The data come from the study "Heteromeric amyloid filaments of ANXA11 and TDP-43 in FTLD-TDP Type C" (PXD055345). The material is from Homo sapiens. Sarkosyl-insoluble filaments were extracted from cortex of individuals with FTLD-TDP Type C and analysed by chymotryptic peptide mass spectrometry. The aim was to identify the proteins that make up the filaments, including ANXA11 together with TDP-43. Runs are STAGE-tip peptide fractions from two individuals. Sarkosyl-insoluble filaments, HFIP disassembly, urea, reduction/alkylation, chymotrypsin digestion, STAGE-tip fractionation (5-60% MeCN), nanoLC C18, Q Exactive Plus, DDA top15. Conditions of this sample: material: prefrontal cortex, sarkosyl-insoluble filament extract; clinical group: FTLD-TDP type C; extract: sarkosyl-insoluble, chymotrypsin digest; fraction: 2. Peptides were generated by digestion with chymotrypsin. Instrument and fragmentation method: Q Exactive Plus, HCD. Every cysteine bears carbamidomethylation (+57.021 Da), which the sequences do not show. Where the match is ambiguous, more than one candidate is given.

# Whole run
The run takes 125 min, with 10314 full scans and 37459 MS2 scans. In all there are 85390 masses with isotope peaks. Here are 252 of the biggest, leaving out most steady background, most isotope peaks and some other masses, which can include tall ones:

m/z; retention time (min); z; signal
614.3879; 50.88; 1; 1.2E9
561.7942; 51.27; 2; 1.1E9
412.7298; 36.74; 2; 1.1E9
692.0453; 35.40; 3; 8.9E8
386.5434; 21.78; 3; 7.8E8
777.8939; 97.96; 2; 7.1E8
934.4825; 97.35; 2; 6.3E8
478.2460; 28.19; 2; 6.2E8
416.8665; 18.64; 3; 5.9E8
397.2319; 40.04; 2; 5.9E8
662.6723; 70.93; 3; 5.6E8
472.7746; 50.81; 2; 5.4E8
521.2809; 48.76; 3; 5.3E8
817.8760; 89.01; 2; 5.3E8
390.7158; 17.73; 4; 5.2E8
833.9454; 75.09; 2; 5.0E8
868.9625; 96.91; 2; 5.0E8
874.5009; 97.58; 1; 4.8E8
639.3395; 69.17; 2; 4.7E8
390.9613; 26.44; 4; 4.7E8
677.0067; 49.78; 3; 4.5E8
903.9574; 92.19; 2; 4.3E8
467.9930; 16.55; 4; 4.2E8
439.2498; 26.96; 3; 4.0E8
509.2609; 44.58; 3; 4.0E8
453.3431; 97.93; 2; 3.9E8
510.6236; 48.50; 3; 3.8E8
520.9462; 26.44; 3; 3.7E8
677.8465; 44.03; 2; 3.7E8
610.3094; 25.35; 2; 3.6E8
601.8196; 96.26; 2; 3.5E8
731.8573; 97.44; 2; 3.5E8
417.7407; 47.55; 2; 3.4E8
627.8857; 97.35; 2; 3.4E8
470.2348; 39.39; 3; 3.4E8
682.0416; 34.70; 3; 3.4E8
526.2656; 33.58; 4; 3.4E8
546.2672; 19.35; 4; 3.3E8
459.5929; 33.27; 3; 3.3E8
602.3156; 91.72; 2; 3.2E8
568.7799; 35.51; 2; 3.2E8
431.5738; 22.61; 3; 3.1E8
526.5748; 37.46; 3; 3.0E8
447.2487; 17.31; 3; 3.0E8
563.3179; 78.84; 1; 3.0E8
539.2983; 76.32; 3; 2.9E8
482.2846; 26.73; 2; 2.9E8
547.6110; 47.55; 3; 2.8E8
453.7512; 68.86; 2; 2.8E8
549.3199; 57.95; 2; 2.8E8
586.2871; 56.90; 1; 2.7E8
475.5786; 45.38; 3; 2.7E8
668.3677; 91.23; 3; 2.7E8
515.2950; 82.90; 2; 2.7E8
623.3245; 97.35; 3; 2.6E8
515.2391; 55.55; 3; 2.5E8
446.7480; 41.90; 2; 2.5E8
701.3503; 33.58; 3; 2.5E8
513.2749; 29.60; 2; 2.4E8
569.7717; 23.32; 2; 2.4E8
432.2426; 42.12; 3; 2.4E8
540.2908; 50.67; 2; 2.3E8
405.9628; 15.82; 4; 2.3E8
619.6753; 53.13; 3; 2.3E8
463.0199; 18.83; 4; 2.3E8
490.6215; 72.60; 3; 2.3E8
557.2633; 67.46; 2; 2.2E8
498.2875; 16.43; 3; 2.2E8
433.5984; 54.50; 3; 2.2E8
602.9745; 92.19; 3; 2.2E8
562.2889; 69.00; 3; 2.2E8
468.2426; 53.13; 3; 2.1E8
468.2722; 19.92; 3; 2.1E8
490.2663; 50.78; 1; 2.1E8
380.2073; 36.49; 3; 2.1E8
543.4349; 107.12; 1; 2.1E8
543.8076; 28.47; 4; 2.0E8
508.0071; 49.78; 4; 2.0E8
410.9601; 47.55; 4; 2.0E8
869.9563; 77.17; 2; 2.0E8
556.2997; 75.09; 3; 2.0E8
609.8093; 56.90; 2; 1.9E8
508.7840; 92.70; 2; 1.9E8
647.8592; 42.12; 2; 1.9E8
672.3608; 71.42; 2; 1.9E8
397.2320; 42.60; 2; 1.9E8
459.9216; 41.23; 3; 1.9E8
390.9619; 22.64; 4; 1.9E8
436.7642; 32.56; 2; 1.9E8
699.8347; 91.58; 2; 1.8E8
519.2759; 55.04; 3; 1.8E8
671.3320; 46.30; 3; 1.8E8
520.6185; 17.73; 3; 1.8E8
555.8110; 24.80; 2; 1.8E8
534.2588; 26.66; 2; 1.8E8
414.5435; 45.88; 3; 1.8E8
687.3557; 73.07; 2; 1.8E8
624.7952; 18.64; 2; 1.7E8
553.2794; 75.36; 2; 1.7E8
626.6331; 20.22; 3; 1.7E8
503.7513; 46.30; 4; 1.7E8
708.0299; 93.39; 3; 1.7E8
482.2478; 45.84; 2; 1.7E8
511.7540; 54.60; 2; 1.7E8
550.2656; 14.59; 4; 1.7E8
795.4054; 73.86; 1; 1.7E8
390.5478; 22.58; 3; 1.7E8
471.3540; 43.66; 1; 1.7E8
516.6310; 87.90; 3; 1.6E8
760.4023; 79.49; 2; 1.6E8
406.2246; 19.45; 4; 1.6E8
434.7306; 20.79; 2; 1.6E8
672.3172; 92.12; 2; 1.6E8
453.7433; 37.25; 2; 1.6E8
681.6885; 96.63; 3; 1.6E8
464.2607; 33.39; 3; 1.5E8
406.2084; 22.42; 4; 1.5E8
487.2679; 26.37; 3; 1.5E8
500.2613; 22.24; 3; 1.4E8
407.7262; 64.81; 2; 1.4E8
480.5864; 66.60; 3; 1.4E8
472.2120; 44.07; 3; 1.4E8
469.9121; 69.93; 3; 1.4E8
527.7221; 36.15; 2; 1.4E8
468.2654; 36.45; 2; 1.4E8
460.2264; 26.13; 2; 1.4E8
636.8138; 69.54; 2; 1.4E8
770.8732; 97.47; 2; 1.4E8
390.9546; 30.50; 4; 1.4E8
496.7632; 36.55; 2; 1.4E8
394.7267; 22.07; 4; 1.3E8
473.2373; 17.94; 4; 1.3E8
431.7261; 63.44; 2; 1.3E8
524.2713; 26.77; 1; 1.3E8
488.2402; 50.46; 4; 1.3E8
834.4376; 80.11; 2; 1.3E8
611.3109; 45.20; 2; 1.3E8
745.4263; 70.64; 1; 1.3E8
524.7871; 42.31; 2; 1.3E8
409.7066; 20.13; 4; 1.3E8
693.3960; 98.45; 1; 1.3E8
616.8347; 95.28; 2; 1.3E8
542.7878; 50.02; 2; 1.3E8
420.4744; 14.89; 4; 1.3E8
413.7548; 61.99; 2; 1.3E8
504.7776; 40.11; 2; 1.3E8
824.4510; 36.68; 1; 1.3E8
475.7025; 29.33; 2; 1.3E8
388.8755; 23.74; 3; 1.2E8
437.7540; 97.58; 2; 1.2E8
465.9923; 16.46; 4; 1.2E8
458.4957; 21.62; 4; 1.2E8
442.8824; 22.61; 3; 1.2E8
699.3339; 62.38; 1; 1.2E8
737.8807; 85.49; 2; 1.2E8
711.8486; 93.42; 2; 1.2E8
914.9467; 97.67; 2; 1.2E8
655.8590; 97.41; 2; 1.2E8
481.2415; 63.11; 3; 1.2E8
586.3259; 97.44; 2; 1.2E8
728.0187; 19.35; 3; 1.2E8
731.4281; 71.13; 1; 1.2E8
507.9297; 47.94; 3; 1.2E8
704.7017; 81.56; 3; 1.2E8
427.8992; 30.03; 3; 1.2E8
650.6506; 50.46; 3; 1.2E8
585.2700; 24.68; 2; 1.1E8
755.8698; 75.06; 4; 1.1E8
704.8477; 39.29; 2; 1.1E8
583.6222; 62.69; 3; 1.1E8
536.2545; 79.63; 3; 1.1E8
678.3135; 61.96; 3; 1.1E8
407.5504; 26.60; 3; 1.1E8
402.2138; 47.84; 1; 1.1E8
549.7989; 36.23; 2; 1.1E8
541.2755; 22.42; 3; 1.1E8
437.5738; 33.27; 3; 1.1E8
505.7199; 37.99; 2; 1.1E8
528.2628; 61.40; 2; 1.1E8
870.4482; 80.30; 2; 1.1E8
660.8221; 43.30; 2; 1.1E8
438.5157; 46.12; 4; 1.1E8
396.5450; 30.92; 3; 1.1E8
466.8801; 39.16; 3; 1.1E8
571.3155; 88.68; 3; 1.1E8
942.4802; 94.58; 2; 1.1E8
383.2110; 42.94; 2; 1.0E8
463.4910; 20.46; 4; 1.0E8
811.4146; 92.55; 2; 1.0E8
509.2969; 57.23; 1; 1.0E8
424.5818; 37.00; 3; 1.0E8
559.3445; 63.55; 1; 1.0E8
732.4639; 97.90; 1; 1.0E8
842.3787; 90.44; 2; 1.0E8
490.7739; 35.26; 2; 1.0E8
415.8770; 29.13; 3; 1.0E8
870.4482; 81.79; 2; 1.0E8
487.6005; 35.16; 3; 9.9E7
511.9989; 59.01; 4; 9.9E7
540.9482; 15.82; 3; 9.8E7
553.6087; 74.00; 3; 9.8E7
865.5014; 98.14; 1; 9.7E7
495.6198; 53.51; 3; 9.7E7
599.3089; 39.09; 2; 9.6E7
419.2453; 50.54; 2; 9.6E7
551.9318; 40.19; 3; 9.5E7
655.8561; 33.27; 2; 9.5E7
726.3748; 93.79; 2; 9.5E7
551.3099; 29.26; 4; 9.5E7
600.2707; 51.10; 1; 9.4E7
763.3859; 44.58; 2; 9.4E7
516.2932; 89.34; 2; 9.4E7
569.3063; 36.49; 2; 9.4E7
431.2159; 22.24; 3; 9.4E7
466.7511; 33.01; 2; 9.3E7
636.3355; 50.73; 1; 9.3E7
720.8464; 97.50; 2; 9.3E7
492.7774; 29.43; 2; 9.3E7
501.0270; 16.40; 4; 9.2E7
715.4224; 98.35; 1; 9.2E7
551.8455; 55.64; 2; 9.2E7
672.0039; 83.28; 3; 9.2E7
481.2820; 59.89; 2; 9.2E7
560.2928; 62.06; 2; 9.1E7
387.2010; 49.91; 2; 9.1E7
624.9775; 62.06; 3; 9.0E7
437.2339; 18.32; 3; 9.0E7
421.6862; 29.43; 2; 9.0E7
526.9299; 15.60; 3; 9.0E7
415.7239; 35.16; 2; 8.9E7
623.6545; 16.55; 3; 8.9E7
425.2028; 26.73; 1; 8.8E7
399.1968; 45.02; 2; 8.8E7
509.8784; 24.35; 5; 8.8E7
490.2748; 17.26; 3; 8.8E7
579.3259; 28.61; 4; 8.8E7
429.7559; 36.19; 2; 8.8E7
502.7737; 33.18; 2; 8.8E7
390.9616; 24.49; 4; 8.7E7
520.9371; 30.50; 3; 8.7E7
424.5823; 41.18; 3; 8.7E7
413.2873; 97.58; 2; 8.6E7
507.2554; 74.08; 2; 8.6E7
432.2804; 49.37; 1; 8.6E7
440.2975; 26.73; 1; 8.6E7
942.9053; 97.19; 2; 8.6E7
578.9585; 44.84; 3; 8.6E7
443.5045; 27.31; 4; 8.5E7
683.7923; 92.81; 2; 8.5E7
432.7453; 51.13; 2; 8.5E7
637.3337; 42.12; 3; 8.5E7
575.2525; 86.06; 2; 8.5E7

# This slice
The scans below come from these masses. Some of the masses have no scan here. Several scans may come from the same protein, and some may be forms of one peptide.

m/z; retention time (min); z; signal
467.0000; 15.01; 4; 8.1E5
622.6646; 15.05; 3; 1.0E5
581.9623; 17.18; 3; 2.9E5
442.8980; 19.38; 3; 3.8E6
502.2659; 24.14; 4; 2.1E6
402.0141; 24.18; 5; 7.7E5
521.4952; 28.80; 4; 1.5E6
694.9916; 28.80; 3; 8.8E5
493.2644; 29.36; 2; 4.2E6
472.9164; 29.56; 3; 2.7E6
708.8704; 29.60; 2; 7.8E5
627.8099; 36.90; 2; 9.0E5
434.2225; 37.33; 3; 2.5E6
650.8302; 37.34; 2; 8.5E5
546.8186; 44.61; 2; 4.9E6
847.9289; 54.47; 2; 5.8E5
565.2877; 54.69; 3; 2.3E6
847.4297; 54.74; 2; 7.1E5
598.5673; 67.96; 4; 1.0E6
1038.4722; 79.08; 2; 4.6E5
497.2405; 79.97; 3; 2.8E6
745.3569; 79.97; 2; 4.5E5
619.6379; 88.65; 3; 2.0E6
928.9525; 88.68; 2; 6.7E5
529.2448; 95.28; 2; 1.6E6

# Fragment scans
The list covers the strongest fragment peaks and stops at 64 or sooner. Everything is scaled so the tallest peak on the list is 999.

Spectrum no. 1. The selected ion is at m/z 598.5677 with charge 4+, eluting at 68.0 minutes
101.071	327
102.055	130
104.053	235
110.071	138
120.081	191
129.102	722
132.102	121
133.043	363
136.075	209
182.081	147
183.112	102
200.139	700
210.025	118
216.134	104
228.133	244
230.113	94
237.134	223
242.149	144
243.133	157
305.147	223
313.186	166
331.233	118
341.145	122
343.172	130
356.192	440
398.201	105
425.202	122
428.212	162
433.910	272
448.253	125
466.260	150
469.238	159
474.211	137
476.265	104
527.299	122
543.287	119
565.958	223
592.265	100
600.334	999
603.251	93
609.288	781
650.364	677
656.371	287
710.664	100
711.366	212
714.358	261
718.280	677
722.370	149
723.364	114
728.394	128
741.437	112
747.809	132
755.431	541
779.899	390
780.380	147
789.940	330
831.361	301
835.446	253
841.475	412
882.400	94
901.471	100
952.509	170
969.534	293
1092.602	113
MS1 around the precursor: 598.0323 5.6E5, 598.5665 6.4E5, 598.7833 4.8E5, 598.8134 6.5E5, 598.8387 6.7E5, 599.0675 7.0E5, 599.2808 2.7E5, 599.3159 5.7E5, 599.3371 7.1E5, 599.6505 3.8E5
Call: KQKVSVNERVMPICLPSKDY (good, 90%)
Labelled peaks:
182.08: y1
425.20: y3
609.29: y5
305.15: y5^2+
722.37: y6
882.40: y7
650.36: b11^2+
433.91: b11^3+
466.26: b12^3+
755.43: b13^2+
835.45: b14^2+
592.27: y5-NH3
120.08: b2-H2O^2+
448.25: b8-H2O^2+
313.19: internal PSK
428.21: internal PSKD
101.07: Q immonium
102.06: E immonium
104.05: M immonium
133.04: C(cam) immonium
136.08: Y immonium

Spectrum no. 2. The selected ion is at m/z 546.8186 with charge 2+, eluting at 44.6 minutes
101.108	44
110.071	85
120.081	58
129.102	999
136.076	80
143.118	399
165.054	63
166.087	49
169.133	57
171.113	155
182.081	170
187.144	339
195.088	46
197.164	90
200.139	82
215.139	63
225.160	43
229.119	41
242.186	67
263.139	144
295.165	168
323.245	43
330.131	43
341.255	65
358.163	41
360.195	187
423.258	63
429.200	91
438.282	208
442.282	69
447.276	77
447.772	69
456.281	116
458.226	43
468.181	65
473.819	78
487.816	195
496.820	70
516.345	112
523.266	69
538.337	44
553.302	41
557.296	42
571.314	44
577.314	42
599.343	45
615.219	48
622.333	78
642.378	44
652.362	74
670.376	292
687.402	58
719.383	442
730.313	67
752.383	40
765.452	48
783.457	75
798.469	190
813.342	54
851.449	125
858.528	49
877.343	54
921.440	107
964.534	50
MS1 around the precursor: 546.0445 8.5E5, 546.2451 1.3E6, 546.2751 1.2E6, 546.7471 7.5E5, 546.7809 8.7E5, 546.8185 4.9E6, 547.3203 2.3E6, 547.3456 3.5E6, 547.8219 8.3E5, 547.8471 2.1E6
Call: KLVEEAKLY (firm, 99%)
Labelled peaks:
182.08: y1
295.17: y2
423.26: y3
752.38: y6
851.45: y7
964.53: y8
242.19: b2
341.26: b3
599.34: b5
670.38: b6
798.47: b7
456.28: b8^2+
225.16: b2-NH3
323.25: b3-H2O
652.36: b6-H2O
447.28: b8-H2O^2+
447.77: b8-NH3^2+
101.11: a1
642.38: a6
330.13: internal EEA
358.16: internal VEE
429.20: internal VEEA
458.23: internal EEAK
136.08: Y immonium

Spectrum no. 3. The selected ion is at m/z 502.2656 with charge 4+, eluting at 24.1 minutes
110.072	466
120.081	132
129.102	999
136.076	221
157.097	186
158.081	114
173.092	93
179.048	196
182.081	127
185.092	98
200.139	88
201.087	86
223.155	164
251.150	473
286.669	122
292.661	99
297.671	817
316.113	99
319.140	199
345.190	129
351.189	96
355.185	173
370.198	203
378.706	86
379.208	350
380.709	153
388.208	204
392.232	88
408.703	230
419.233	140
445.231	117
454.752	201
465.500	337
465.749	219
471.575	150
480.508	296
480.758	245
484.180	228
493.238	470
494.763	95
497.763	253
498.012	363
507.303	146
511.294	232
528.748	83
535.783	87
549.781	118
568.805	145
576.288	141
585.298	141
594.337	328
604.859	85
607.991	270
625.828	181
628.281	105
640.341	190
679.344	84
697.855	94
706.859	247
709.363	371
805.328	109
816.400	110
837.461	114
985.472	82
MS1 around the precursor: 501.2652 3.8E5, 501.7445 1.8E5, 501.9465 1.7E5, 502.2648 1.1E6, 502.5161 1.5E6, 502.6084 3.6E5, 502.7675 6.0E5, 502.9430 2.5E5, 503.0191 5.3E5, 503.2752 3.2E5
Call: SPKRDTANDLAKDSKGRF (firm, 99%)
Labelled peaks:
379.21: y3
507.30: y4
594.34: y5
297.67: y5^2+
709.36: y6
355.19: y6^2+
837.46: y7
419.23: y7^2+
454.75: y8^2+
511.29: y9^2+
568.81: y10^2+
625.83: y11^2+
607.99: y16^3+
640.34: y17^3+
480.51: y17^4+
185.09: b2
157.10: b3^2+
292.66: b5^2+
378.71: b7^2+
985.47: b9
493.24: b9^2+
549.78: b10^2+
585.30: b11^2+
706.86: b13^2+
471.58: b13^3+
576.29: b11-H2O^2+
697.86: b13-H2O^2+
497.76: precursor-H2O^4+
498.01: precursor-NH3^4+
173.09: internal TA
200.14: internal AK
120.08: F immonium
480.76: y17^4+ isotope

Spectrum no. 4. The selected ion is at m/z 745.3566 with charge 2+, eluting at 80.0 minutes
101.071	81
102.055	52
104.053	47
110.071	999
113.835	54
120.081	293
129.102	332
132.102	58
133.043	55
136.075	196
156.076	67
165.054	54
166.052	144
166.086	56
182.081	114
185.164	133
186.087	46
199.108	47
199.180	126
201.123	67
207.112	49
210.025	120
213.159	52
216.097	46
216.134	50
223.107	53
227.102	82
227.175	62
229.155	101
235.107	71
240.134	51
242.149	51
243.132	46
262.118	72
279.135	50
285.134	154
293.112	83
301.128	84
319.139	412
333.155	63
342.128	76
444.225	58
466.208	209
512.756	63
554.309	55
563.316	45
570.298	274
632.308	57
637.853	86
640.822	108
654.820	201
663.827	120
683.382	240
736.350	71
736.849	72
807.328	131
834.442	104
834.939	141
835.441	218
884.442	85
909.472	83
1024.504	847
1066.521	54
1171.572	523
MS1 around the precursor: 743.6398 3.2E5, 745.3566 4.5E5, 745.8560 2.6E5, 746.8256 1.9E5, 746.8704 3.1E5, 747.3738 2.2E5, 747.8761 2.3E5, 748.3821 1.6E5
Call: GQRLDLPEDFHY (firm, 99%)
Labelled peaks:
182.08: y1
319.14: y2
466.21: y3
807.33: y6
186.09: b2
570.30: b5
683.38: b6
909.47: b8
1024.50: b9
512.76: b9^2+
1171.57: b10
654.82: b11^2+
301.13: y2-H2O
736.35: precursor-H2O^2+
736.85: precursor-NH3^2+
199.11: internal PE-CO
227.10: internal PE
285.13: internal FH
342.13: internal PED
101.07: Q immonium
102.06: E immonium
110.07: H immonium
120.08: F immonium
136.08: Y immonium

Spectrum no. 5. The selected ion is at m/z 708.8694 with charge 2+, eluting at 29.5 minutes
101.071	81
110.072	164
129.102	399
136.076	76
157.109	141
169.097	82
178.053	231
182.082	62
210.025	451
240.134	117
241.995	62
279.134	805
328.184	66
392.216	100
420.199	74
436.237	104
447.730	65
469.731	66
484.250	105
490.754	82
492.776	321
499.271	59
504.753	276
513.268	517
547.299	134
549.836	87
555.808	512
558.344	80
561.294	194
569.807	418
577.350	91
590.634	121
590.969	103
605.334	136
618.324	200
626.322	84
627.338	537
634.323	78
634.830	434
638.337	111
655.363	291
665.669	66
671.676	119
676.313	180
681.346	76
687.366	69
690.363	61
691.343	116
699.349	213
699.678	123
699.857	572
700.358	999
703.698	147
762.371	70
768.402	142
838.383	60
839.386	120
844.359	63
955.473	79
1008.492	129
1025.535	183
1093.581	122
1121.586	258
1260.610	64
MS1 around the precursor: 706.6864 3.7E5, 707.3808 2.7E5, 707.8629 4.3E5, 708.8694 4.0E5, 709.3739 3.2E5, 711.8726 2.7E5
Call: RQVRDQQNLPY (good, 95%)
Labelled peaks:
182.08: y1
279.13: y2
392.22: y3
634.32: y5
762.37: y6
1260.61: y10
655.36: b5
328.18: b5^2+
1025.54: b8
513.27: b8^2+
569.81: b9^2+
618.32: b10^2+
638.34: b5-NH3
447.73: b7-NH3^2+
1008.49: b8-NH3
504.75: b8-NH3^2+
1121.59: b9-NH3
561.29: b9-NH3^2+
699.86: precursor-H2O^2+
700.36: precursor-NH3^2+
484.25: internal QQNL
101.07: Q immonium
136.08: Y immonium

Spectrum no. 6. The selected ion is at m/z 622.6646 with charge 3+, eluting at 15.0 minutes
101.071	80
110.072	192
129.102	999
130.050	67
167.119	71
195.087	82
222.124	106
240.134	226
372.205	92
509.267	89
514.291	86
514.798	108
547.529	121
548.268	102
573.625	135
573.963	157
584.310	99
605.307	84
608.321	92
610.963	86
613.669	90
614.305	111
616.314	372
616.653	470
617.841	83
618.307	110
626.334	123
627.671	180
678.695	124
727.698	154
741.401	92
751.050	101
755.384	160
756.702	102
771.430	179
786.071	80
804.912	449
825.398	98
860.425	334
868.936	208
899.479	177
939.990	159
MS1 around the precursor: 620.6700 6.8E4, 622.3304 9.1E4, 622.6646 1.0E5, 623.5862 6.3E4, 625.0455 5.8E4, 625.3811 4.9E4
Call: KQVEESHKQHLARQF selected as M+1 (firm, 99%)
Labelled peaks:
771.43: y6
899.48: y7
514.29: y8^2+
626.33: y10^2+
755.38: y12^2+
804.91: y13^2+
868.94: y14^2+
614.31: b5
616.31: b10^2+
860.43: y14-NH3^2+
240.13: b2-NH3
616.65: precursor-NH3^3+
101.07: Q immonium
110.07: H immonium

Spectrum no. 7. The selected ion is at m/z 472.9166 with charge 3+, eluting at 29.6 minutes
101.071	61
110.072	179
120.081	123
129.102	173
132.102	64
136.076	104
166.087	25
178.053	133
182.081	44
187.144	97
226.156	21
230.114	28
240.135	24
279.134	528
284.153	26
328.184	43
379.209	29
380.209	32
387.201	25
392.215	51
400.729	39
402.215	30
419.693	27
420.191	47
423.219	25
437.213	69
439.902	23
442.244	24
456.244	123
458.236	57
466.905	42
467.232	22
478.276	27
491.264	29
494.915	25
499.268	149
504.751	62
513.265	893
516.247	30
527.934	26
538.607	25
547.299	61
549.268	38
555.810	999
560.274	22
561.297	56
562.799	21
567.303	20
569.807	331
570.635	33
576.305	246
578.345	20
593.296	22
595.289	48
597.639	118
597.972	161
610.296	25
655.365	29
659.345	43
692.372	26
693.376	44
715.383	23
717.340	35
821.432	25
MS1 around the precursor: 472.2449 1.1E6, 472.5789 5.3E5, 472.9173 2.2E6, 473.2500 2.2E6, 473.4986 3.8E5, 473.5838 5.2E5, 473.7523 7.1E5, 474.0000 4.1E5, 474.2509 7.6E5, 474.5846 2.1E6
Same neutral mass as scan 5, at another charge and at about the same time. Shared peaks include scan 5's b5, b5^2+, b8^2+, b9^2+, y1, y2 and y3.
Call: RQVRDQQNLPY (good, 95%)
Labelled peaks:
182.08: y1
279.13: y2
392.22: y3
655.37: b5
328.18: b5^2+
456.24: b7^2+
513.27: b8^2+
569.81: b9^2+
504.75: b8-NH3^2+
561.30: b9-NH3^2+
101.07: Q immonium
136.08: Y immonium

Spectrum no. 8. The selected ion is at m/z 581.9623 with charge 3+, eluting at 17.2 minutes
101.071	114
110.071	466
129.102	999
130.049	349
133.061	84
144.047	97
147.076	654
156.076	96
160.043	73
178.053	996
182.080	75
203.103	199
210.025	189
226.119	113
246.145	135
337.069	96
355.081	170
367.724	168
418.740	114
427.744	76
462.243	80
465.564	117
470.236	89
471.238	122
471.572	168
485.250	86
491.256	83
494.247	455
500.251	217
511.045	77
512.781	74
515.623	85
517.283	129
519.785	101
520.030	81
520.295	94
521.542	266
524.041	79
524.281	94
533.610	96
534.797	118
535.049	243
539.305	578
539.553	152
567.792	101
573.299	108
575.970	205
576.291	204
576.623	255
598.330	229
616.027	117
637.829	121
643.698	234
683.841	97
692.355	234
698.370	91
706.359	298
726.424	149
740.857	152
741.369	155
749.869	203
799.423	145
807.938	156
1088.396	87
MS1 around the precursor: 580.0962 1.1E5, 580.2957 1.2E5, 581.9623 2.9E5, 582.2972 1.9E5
Call: VRDQVKQQYEHSVQ (firm, 99%)
Labelled peaks:
147.08: y1
246.15: y2
470.24: y4
598.33: b5
726.42: b6
427.74: b7^2+
573.30: b9^2+
637.83: b10^2+
706.36: b11^2+
749.87: b12^2+
799.42: b13^2+
130.05: y1-NH3
418.74: b7-H2O^2+
740.86: b12-H2O^2+
741.37: b12-NH3^2+
575.97: precursor-H2O^3+
576.29: precursor-NH3^3+
101.07: Q immonium
110.07: H immonium
576.62: precursor-NH3^3+ isotope

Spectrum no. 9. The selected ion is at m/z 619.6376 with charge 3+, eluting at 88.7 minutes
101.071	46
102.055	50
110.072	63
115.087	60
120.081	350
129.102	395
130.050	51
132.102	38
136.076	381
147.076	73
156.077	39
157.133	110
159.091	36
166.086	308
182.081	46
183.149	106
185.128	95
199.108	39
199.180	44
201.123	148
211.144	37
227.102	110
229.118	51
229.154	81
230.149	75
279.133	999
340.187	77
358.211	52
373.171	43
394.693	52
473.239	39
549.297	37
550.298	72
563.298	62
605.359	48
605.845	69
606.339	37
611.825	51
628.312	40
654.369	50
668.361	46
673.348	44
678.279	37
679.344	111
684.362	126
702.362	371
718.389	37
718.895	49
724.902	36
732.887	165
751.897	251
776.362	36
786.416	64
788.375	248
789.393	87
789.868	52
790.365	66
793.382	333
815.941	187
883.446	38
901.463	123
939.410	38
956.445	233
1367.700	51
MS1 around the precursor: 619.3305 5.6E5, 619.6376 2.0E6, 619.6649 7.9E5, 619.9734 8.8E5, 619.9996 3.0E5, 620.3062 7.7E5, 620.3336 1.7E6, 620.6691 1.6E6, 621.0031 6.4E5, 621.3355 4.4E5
Call: TKQDSLDIYNERDLF (firm, 99%)
Labelled peaks:
166.09: y1
550.30: y4
679.34: y5
793.38: y6
956.45: y7
230.15: b2
358.21: b3
473.24: b4
673.35: b6
788.38: b7
394.69: b7^2+
901.46: b8
789.87: b13^2+
776.36: y6-NH3
939.41: y7-NH3
883.45: b8-H2O
101.07: Q immonium
102.06: E immonium
120.08: F immonium
136.08: Y immonium
790.37: b13^2+ isotope

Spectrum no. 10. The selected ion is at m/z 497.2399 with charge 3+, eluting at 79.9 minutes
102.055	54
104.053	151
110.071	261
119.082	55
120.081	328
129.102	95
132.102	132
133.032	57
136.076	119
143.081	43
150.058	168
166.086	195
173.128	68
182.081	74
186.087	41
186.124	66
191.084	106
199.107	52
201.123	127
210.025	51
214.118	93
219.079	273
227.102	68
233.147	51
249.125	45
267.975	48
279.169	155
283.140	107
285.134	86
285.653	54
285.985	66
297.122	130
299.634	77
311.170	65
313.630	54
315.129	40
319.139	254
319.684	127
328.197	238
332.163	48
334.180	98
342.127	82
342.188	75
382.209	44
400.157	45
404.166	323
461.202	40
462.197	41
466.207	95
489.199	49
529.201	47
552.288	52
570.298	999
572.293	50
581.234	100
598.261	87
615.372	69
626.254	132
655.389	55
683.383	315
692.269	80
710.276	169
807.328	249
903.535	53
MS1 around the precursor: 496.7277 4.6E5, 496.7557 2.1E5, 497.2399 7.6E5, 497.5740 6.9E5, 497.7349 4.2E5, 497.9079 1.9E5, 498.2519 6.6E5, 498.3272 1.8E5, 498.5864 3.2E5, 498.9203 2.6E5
The same neutral mass as scan 4, at another charge and at about the same time. Recurring here: that scan's b2, b5, b6, y1, y2, y3 and y6.
Call: GQRLDLPEDFHY (firm, 99%)
Labelled peaks:
182.08: y1
319.14: y2
466.21: y3
581.23: y4
710.28: y5
807.33: y6
404.17: y6^2+
186.09: b2
342.19: b3
570.30: b5
285.65: b5^2+
683.38: b6
692.27: y5-H2O
552.29: b5-H2O
382.21: b7-NH3^2+
655.39: a6
199.11: internal PE-CO
227.10: internal PE
285.13: internal FH
342.13: internal PED
489.20: internal PEDF
529.20: internal EDFH
626.25: internal PEDFH
102.06: E immonium
110.07: H immonium
120.08: F immonium
136.08: Y immonium

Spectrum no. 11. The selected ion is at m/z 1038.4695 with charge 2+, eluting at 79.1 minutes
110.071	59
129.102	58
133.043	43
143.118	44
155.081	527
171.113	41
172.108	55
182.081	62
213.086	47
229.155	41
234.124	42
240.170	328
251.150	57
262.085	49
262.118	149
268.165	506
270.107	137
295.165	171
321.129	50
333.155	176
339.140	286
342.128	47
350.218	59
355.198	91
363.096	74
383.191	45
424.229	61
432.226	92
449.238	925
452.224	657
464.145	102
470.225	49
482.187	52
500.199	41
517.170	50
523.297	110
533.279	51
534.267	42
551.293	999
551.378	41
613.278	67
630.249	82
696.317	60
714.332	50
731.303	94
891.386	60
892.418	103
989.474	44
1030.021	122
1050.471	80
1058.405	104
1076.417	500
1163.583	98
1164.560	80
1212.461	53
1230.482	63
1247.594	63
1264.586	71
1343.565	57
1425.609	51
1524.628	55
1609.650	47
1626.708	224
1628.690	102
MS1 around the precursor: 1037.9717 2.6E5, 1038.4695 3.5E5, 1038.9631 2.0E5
Call: NSHLVPEDGTLTCSDPGIY selected as M+1 (firm, 99%)
Labelled peaks:
182.08: y1
295.17: y2
449.24: y4
339.14: b3
452.22: b4
551.29: b5
892.42: b8
1626.71: b15
321.13: b3-H2O
533.28: b5-H2O
534.27: b5-NH3
1247.59: b12-NH3
424.23: a4
523.30: a5
143.12: internal GI-CO
155.08: internal PG
171.11: internal GI
213.09: internal DP
251.15: internal HL
262.09: internal TC
268.17: internal PGI
270.11: internal DPG
342.13: internal PED
350.22: internal HLV
363.10: internal CSD
383.19: internal DPGI
464.15: internal TCSD
500.20: internal PEDGT
613.28: internal PEDGTL
110.07: H immonium
133.04: C(cam) immonium

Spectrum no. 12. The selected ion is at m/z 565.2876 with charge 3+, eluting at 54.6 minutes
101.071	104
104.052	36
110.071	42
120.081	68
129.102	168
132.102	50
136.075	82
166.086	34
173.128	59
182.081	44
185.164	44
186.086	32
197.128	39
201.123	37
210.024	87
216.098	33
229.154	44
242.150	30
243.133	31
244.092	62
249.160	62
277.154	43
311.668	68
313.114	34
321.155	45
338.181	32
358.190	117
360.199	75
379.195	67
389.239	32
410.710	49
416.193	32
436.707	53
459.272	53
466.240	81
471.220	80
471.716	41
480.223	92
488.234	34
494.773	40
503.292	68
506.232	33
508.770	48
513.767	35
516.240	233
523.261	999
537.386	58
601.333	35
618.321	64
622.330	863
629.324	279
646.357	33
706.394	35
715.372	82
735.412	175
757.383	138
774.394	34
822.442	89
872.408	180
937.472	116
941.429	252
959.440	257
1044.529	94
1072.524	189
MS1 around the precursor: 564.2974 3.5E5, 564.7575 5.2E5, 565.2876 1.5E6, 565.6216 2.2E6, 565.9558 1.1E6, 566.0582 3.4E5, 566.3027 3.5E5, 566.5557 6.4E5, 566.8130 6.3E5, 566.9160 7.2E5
Call: TREEIQDSLVGQRY (firm, 99%)
Labelled peaks:
182.08: y1
338.18: y2
466.24: y3
523.26: y4
622.33: y5
311.67: y5^2+
735.41: y6
822.44: y7
937.47: y8
516.24: b4
629.32: b5
757.38: b6
379.20: b6^2+
872.41: b7
436.71: b7^2+
959.44: b8
480.22: b8^2+
1072.52: b9
321.16: y2-NH3
506.23: y4-NH3
941.43: b8-H2O
471.22: b8-H2O^2+
601.33: a5
1044.53: a9
173.13: internal SL-CO
186.09: internal GQ
201.12: internal SL
216.10: internal QD-CO
242.15: internal IQ
243.13: internal EI
244.09: internal QD
101.07: Q immonium
136.08: Y immonium

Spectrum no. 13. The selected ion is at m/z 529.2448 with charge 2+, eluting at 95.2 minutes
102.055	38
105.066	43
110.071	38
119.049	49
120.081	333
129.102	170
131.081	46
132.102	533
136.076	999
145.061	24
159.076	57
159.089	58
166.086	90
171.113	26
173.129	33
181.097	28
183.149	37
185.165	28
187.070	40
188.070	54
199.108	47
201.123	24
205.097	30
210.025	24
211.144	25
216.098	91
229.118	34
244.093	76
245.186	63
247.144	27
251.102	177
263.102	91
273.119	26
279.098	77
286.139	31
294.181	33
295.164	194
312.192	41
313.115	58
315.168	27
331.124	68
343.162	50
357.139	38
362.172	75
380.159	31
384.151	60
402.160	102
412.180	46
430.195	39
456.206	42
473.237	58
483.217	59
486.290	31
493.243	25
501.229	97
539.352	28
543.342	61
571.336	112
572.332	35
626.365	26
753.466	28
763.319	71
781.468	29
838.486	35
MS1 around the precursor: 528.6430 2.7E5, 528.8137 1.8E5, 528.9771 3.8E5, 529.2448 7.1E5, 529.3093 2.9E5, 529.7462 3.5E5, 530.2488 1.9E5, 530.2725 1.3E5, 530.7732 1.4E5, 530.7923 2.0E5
Call: ASGGEVFDYL (firm, 98%)
Labelled peaks:
132.10: y1
295.16: y2
159.08: b2
216.10: b3
273.12: b4
402.16: b5
501.23: b6
763.32: b8
384.15: b5-H2O
483.22: b6-H2O
131.08: a2
473.24: a6
145.06: internal SG
187.07: internal GE
201.12: internal EV-CO
229.12: internal EV
244.09: internal GGE
247.14: internal VF
251.10: internal DY-CO
263.10: internal FD
279.10: internal DY
286.14: internal GEV
331.12: internal SGGE
343.16: internal GGEV
362.17: internal VFD
102.06: E immonium
120.08: F immonium
136.08: Y immonium

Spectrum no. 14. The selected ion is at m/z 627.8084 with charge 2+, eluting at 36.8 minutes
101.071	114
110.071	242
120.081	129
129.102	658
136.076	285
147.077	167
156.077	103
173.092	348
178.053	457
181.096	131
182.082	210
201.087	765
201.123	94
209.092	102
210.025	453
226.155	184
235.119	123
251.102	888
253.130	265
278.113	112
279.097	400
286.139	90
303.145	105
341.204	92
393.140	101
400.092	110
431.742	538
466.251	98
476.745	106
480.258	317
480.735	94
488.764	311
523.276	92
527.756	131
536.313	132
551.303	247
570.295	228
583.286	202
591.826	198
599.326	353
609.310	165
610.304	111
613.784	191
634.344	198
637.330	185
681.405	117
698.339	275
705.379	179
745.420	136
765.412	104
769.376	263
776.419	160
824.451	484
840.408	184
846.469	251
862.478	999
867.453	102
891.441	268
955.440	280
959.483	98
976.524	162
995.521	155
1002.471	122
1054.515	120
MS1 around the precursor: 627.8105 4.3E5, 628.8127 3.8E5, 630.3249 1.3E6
Call: DYNPKDRALY (firm, 98%)
Labelled peaks:
182.08: y1
637.33: y5
862.48: y7
431.74: y7^2+
976.52: y8
488.76: y8^2+
570.30: y9^2+
279.10: b2
393.14: b3
480.74: b8^2+
251.10: a2
681.41: internal PKDRAL
136.08: Y immonium

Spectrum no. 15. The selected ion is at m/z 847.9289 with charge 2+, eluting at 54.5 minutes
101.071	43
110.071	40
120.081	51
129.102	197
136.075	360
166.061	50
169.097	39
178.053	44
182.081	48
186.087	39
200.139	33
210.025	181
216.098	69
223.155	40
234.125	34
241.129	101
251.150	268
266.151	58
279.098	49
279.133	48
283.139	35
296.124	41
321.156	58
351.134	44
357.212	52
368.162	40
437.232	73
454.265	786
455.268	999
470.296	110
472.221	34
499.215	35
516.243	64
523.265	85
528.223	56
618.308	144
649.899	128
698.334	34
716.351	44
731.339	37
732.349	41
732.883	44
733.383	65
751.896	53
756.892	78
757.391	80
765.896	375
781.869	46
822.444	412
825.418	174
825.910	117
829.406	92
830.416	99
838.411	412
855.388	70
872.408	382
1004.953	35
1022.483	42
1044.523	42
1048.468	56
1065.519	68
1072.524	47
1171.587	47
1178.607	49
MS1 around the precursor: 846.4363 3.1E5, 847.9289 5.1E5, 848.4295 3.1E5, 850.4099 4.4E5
Call: TREEIQDSLVGQRY selected as M+1 (firm, 99%)
Labelled peaks:
182.08: y1
523.27: y4
822.44: y7
1065.52: y9
1178.61: y10
516.24: b4
757.39: b6
872.41: b7
1072.52: b9
1171.59: b10
756.89: b13^2+
321.16: y2-NH3
241.13: b2-NH3
499.22: b4-NH3
855.39: b7-NH3
1044.52: a9
838.41: precursor-H2O^2+
357.21: internal SLVG
101.07: Q immonium
136.08: Y immonium

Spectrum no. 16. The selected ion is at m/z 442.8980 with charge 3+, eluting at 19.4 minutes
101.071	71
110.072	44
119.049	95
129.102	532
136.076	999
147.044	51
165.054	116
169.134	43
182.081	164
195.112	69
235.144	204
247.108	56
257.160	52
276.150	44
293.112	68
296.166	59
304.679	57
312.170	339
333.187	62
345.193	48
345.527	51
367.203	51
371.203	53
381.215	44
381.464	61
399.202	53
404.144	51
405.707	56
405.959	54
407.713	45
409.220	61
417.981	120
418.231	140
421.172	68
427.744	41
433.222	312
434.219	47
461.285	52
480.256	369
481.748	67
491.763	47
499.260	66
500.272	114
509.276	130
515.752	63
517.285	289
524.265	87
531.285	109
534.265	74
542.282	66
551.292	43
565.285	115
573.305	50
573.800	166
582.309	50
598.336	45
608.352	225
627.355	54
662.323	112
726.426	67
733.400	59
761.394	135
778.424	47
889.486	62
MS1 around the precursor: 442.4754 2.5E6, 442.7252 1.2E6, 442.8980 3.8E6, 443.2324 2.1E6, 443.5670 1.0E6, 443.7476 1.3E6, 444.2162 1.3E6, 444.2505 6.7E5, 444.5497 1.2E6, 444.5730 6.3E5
Call: YVRDQVKQQY (firm, 99%)
Labelled peaks:
182.08: y1
333.19: y5^2+
582.31: y9^2+
534.27: b4
662.32: b5
761.39: b6
889.49: b7
509.28: b8^2+
573.31: b9^2+
293.11: y2-NH3
421.17: y3-NH3
524.27: y8-NH3^2+
573.80: y9-NH3^2+
500.27: b8-H2O^2+
235.14: a2
733.40: a6
371.20: internal VRD
499.26: internal VRDQ
101.07: Q immonium
136.08: Y immonium

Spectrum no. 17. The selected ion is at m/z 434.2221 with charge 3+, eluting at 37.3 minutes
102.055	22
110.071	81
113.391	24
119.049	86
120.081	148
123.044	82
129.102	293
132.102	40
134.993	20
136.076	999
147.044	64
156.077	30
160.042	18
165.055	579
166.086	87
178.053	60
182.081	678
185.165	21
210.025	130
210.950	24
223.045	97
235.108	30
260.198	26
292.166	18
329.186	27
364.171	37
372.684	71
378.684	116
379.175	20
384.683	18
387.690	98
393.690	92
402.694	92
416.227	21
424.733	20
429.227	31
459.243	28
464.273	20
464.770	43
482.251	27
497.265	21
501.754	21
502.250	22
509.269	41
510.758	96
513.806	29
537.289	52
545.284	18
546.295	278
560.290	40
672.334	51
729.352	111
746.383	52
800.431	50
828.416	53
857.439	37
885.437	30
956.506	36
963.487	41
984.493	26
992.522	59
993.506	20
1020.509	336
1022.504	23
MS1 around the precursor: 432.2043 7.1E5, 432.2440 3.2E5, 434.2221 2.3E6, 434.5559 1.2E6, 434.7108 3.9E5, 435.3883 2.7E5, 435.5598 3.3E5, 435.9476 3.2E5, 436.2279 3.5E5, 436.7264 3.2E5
Call: YKLRTEGDGVY (firm, 98%)
Labelled peaks:
182.08: y1
292.17: b2
424.73: b7^2+
963.49: b8
482.25: b8^2+
1020.51: b9
510.76: b9^2+
560.29: b10^2+
416.23: b7-NH3^2+
501.75: b9-H2O^2+
502.25: b9-NH3^2+
102.06: E immonium
136.08: Y immonium

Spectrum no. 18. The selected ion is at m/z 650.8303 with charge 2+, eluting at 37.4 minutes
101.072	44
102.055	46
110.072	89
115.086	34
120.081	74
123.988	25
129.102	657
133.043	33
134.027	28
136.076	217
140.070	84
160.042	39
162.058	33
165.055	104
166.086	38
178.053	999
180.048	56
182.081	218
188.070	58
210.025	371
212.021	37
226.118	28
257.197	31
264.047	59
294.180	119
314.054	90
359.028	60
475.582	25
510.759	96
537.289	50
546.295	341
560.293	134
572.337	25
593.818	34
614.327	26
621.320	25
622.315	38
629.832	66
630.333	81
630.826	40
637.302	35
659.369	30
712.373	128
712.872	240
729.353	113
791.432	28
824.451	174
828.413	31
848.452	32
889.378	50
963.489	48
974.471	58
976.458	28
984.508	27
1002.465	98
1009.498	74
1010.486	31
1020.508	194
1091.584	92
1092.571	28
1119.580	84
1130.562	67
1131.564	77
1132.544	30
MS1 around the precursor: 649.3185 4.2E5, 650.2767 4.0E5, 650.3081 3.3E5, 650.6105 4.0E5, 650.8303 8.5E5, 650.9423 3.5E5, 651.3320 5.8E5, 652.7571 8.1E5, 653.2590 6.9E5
The same neutral mass as scan 17, in a different charge state and at about the same time. The peaks in common include that scan's b8, b9, b9^2+, b10^2+ and y1.
Call: YKLRTEGDGVY (firm, 99%)
Labelled peaks:
182.08: y1
1009.50: y9
963.49: b8
1020.51: b9
510.76: b9^2+
1119.58: b10
560.29: b10^2+
1091.58: a10
102.06: E immonium
136.08: Y immonium

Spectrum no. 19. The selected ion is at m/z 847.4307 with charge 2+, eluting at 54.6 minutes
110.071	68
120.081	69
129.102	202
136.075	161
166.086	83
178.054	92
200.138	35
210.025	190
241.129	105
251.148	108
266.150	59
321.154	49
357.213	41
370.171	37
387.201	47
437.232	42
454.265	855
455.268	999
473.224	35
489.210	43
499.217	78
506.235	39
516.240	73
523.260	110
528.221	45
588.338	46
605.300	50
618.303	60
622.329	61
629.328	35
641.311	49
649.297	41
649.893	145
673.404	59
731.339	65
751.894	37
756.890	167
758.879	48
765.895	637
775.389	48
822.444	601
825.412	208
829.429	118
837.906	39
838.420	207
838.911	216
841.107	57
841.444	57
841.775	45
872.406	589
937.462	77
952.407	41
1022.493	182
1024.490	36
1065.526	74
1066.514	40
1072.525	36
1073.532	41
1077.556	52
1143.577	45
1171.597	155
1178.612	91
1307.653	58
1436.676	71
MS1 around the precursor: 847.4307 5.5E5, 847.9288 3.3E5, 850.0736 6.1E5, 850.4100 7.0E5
The same neutral mass as scan 12, in a different charge state and at about the same time. The peaks in common include scan 12's b4, b5, b7, b9, y4, y5, y7 and y8.
Call: TREEIQDSLVGQRY (firm, 99%)
Labelled peaks:
523.26: y4
622.33: y5
822.44: y7
937.46: y8
1065.53: y9
1178.61: y10
1307.65: y11
387.20: b3
516.24: b4
629.33: b5
872.41: b7
1072.53: b9
1171.60: b10
756.89: b13^2+
321.15: y2-NH3
506.24: y4-NH3
605.30: y5-NH3
241.13: b2-NH3
370.17: b3-NH3
499.22: b4-NH3
838.42: precursor-H2O^2+
838.91: precursor-NH3^2+
357.21: internal SLVG
136.08: Y immonium
1073.53: b9 isotope

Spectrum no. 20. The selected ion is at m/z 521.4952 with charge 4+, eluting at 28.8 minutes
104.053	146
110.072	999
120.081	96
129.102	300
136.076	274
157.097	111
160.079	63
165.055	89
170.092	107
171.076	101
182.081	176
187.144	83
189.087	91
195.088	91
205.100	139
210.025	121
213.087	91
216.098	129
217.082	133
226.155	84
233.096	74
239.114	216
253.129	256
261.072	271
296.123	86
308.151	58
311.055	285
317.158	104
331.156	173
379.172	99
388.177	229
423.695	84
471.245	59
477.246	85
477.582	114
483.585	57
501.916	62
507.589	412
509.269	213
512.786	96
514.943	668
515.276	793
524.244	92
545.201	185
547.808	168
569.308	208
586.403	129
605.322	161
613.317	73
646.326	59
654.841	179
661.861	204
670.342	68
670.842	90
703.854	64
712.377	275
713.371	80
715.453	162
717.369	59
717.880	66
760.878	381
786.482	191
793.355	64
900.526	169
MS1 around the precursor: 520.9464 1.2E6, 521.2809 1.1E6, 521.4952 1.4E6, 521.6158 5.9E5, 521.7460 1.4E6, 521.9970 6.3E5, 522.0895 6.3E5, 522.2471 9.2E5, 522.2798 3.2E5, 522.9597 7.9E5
Call: GGTMTDPDGNPKCKSKINY (good, 90%)
Labelled peaks:
182.08: y1
296.12: y2
569.31: y9^2+
654.84: y11^2+
760.88: y13^2+
507.59: y13^3+
216.10: b3
646.33: y11-NH3^2+
545.20: b6-H2O
104.05: M immonium
136.08: Y immonium

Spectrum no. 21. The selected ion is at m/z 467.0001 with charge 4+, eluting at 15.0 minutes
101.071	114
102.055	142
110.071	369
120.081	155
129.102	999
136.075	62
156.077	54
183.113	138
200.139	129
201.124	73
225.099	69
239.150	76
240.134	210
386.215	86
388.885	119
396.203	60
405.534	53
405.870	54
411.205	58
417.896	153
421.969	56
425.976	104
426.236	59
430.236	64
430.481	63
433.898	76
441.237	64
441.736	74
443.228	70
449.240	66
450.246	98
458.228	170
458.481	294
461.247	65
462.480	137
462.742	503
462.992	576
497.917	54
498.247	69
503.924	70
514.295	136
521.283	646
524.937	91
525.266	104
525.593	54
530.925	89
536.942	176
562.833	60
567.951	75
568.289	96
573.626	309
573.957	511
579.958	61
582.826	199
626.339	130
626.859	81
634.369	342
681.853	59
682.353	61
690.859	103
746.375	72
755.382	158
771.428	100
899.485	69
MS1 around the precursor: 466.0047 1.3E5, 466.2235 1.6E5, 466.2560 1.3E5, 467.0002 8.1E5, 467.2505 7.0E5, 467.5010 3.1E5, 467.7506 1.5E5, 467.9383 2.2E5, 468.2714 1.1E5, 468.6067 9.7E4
Call: KQVEESHKQHLARQF (firm, 99%)
Labelled peaks:
450.25: y3
521.28: y4
634.37: y5
771.43: y6
386.22: y6^2+
899.49: y7
514.30: y8^2+
582.83: y9^2+
388.89: y9^3+
626.34: y10^2+
417.90: y10^3+
690.86: y11^2+
755.38: y12^2+
503.92: y12^3+
536.94: y13^3+
411.21: b10^3+
441.74: y7-NH3^2+
681.85: y11-H2O^2+
682.35: y11-NH3^2+
746.38: y12-H2O^2+
239.15: b2-H2O
240.13: b2-NH3
120.08: b2-H2O^2+
462.74: precursor-NH3^4+
225.10: internal SH
101.07: Q immonium
102.06: E immonium
110.07: H immonium
462.99: precursor-NH3^4+ isotope

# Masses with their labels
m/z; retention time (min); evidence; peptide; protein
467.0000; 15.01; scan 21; KQVEESHKQHLARQF; OLFM1
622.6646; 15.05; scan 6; KQVEESHKQHLARQF selected as M+1; OLFM1
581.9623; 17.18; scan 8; VRDQVKQQYEHSVQ; SEC14L2
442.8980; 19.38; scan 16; YVRDQVKQQY; SEC14L2
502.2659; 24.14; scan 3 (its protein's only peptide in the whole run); SPKRDTANDLAKDSKGRF; KCTD16 (rests on one peptide)
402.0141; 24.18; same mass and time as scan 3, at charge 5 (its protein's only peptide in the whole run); SPKRDTANDLAKDSKGRF; KCTD16 (rests on one peptide)
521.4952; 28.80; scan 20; GGTMTDPDGNPKCKSKINY; SEC14L2
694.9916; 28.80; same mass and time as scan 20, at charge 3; GGTMTDPDGNPKCKSKINY; SEC14L2
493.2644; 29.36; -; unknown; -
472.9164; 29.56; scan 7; RQVRDQQNLPY; MARK2
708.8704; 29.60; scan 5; RQVRDQQNLPY; MARK2
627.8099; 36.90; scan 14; DYNPKDRALY; OLFM1
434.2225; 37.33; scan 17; YKLRTEGDGVY; HP
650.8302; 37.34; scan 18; YKLRTEGDGVY; HP
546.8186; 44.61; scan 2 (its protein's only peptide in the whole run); KLVEEAKLY; GRPEL1 (rests on one peptide)
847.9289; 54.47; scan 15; TREEIQDSLVGQRY selected as M+1; MARK2
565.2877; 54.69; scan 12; TREEIQDSLVGQRY; MARK2
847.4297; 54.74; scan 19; TREEIQDSLVGQRY; MARK2
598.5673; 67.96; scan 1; KQKVSVNERVMPICLPSKDY; HP
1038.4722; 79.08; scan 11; NSHLVPEDGTLTCSDPGIY selected as M+1; SEC14L2
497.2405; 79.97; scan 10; GQRLDLPEDFHY; STRIP2
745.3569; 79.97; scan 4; GQRLDLPEDFHY; STRIP2
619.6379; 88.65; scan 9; TKQDSLDIYNERDLF; STRIP2
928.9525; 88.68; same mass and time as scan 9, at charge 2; TKQDSLDIYNERDLF; STRIP2
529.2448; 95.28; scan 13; ASGGEVFDYL; MARK2 (or a close relative)

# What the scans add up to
- Scans 1, 17 and 18: 2 peptides of Haptoglobin (HP, P00738). These scans cover residues 56-66 and 253-272 of its 406 residues.
- Scans 4, 9 and 10: 2 peptides of Striatin-interacting protein 2 (STRIP2, Q9ULQ0). These scans cover residues 350-364 and 799-810 of its 834 residues.
- Scans 5, 7, 12, 13, 15 and 19: 3 peptides of Serine/threonine-protein kinase MARK2 (MARK2, Q7KZI7). These scans cover residues 132-141, 338-351 and 603-613 of its 788 residues. 1 of the peptides could also come from a close relative.
- Scans 6, 14 and 21: 2 peptides of Noelin (OLFM1, Q99784). These scans cover residues 137-151 and 453-462 of its 485 residues.
- Scans 8, 11, 16 and 20: 4 peptides of SEC14-like protein 2 (SEC14L2, O76054). These scans cover residues 242-260, 269-283 and 343-361 of its 403 residues.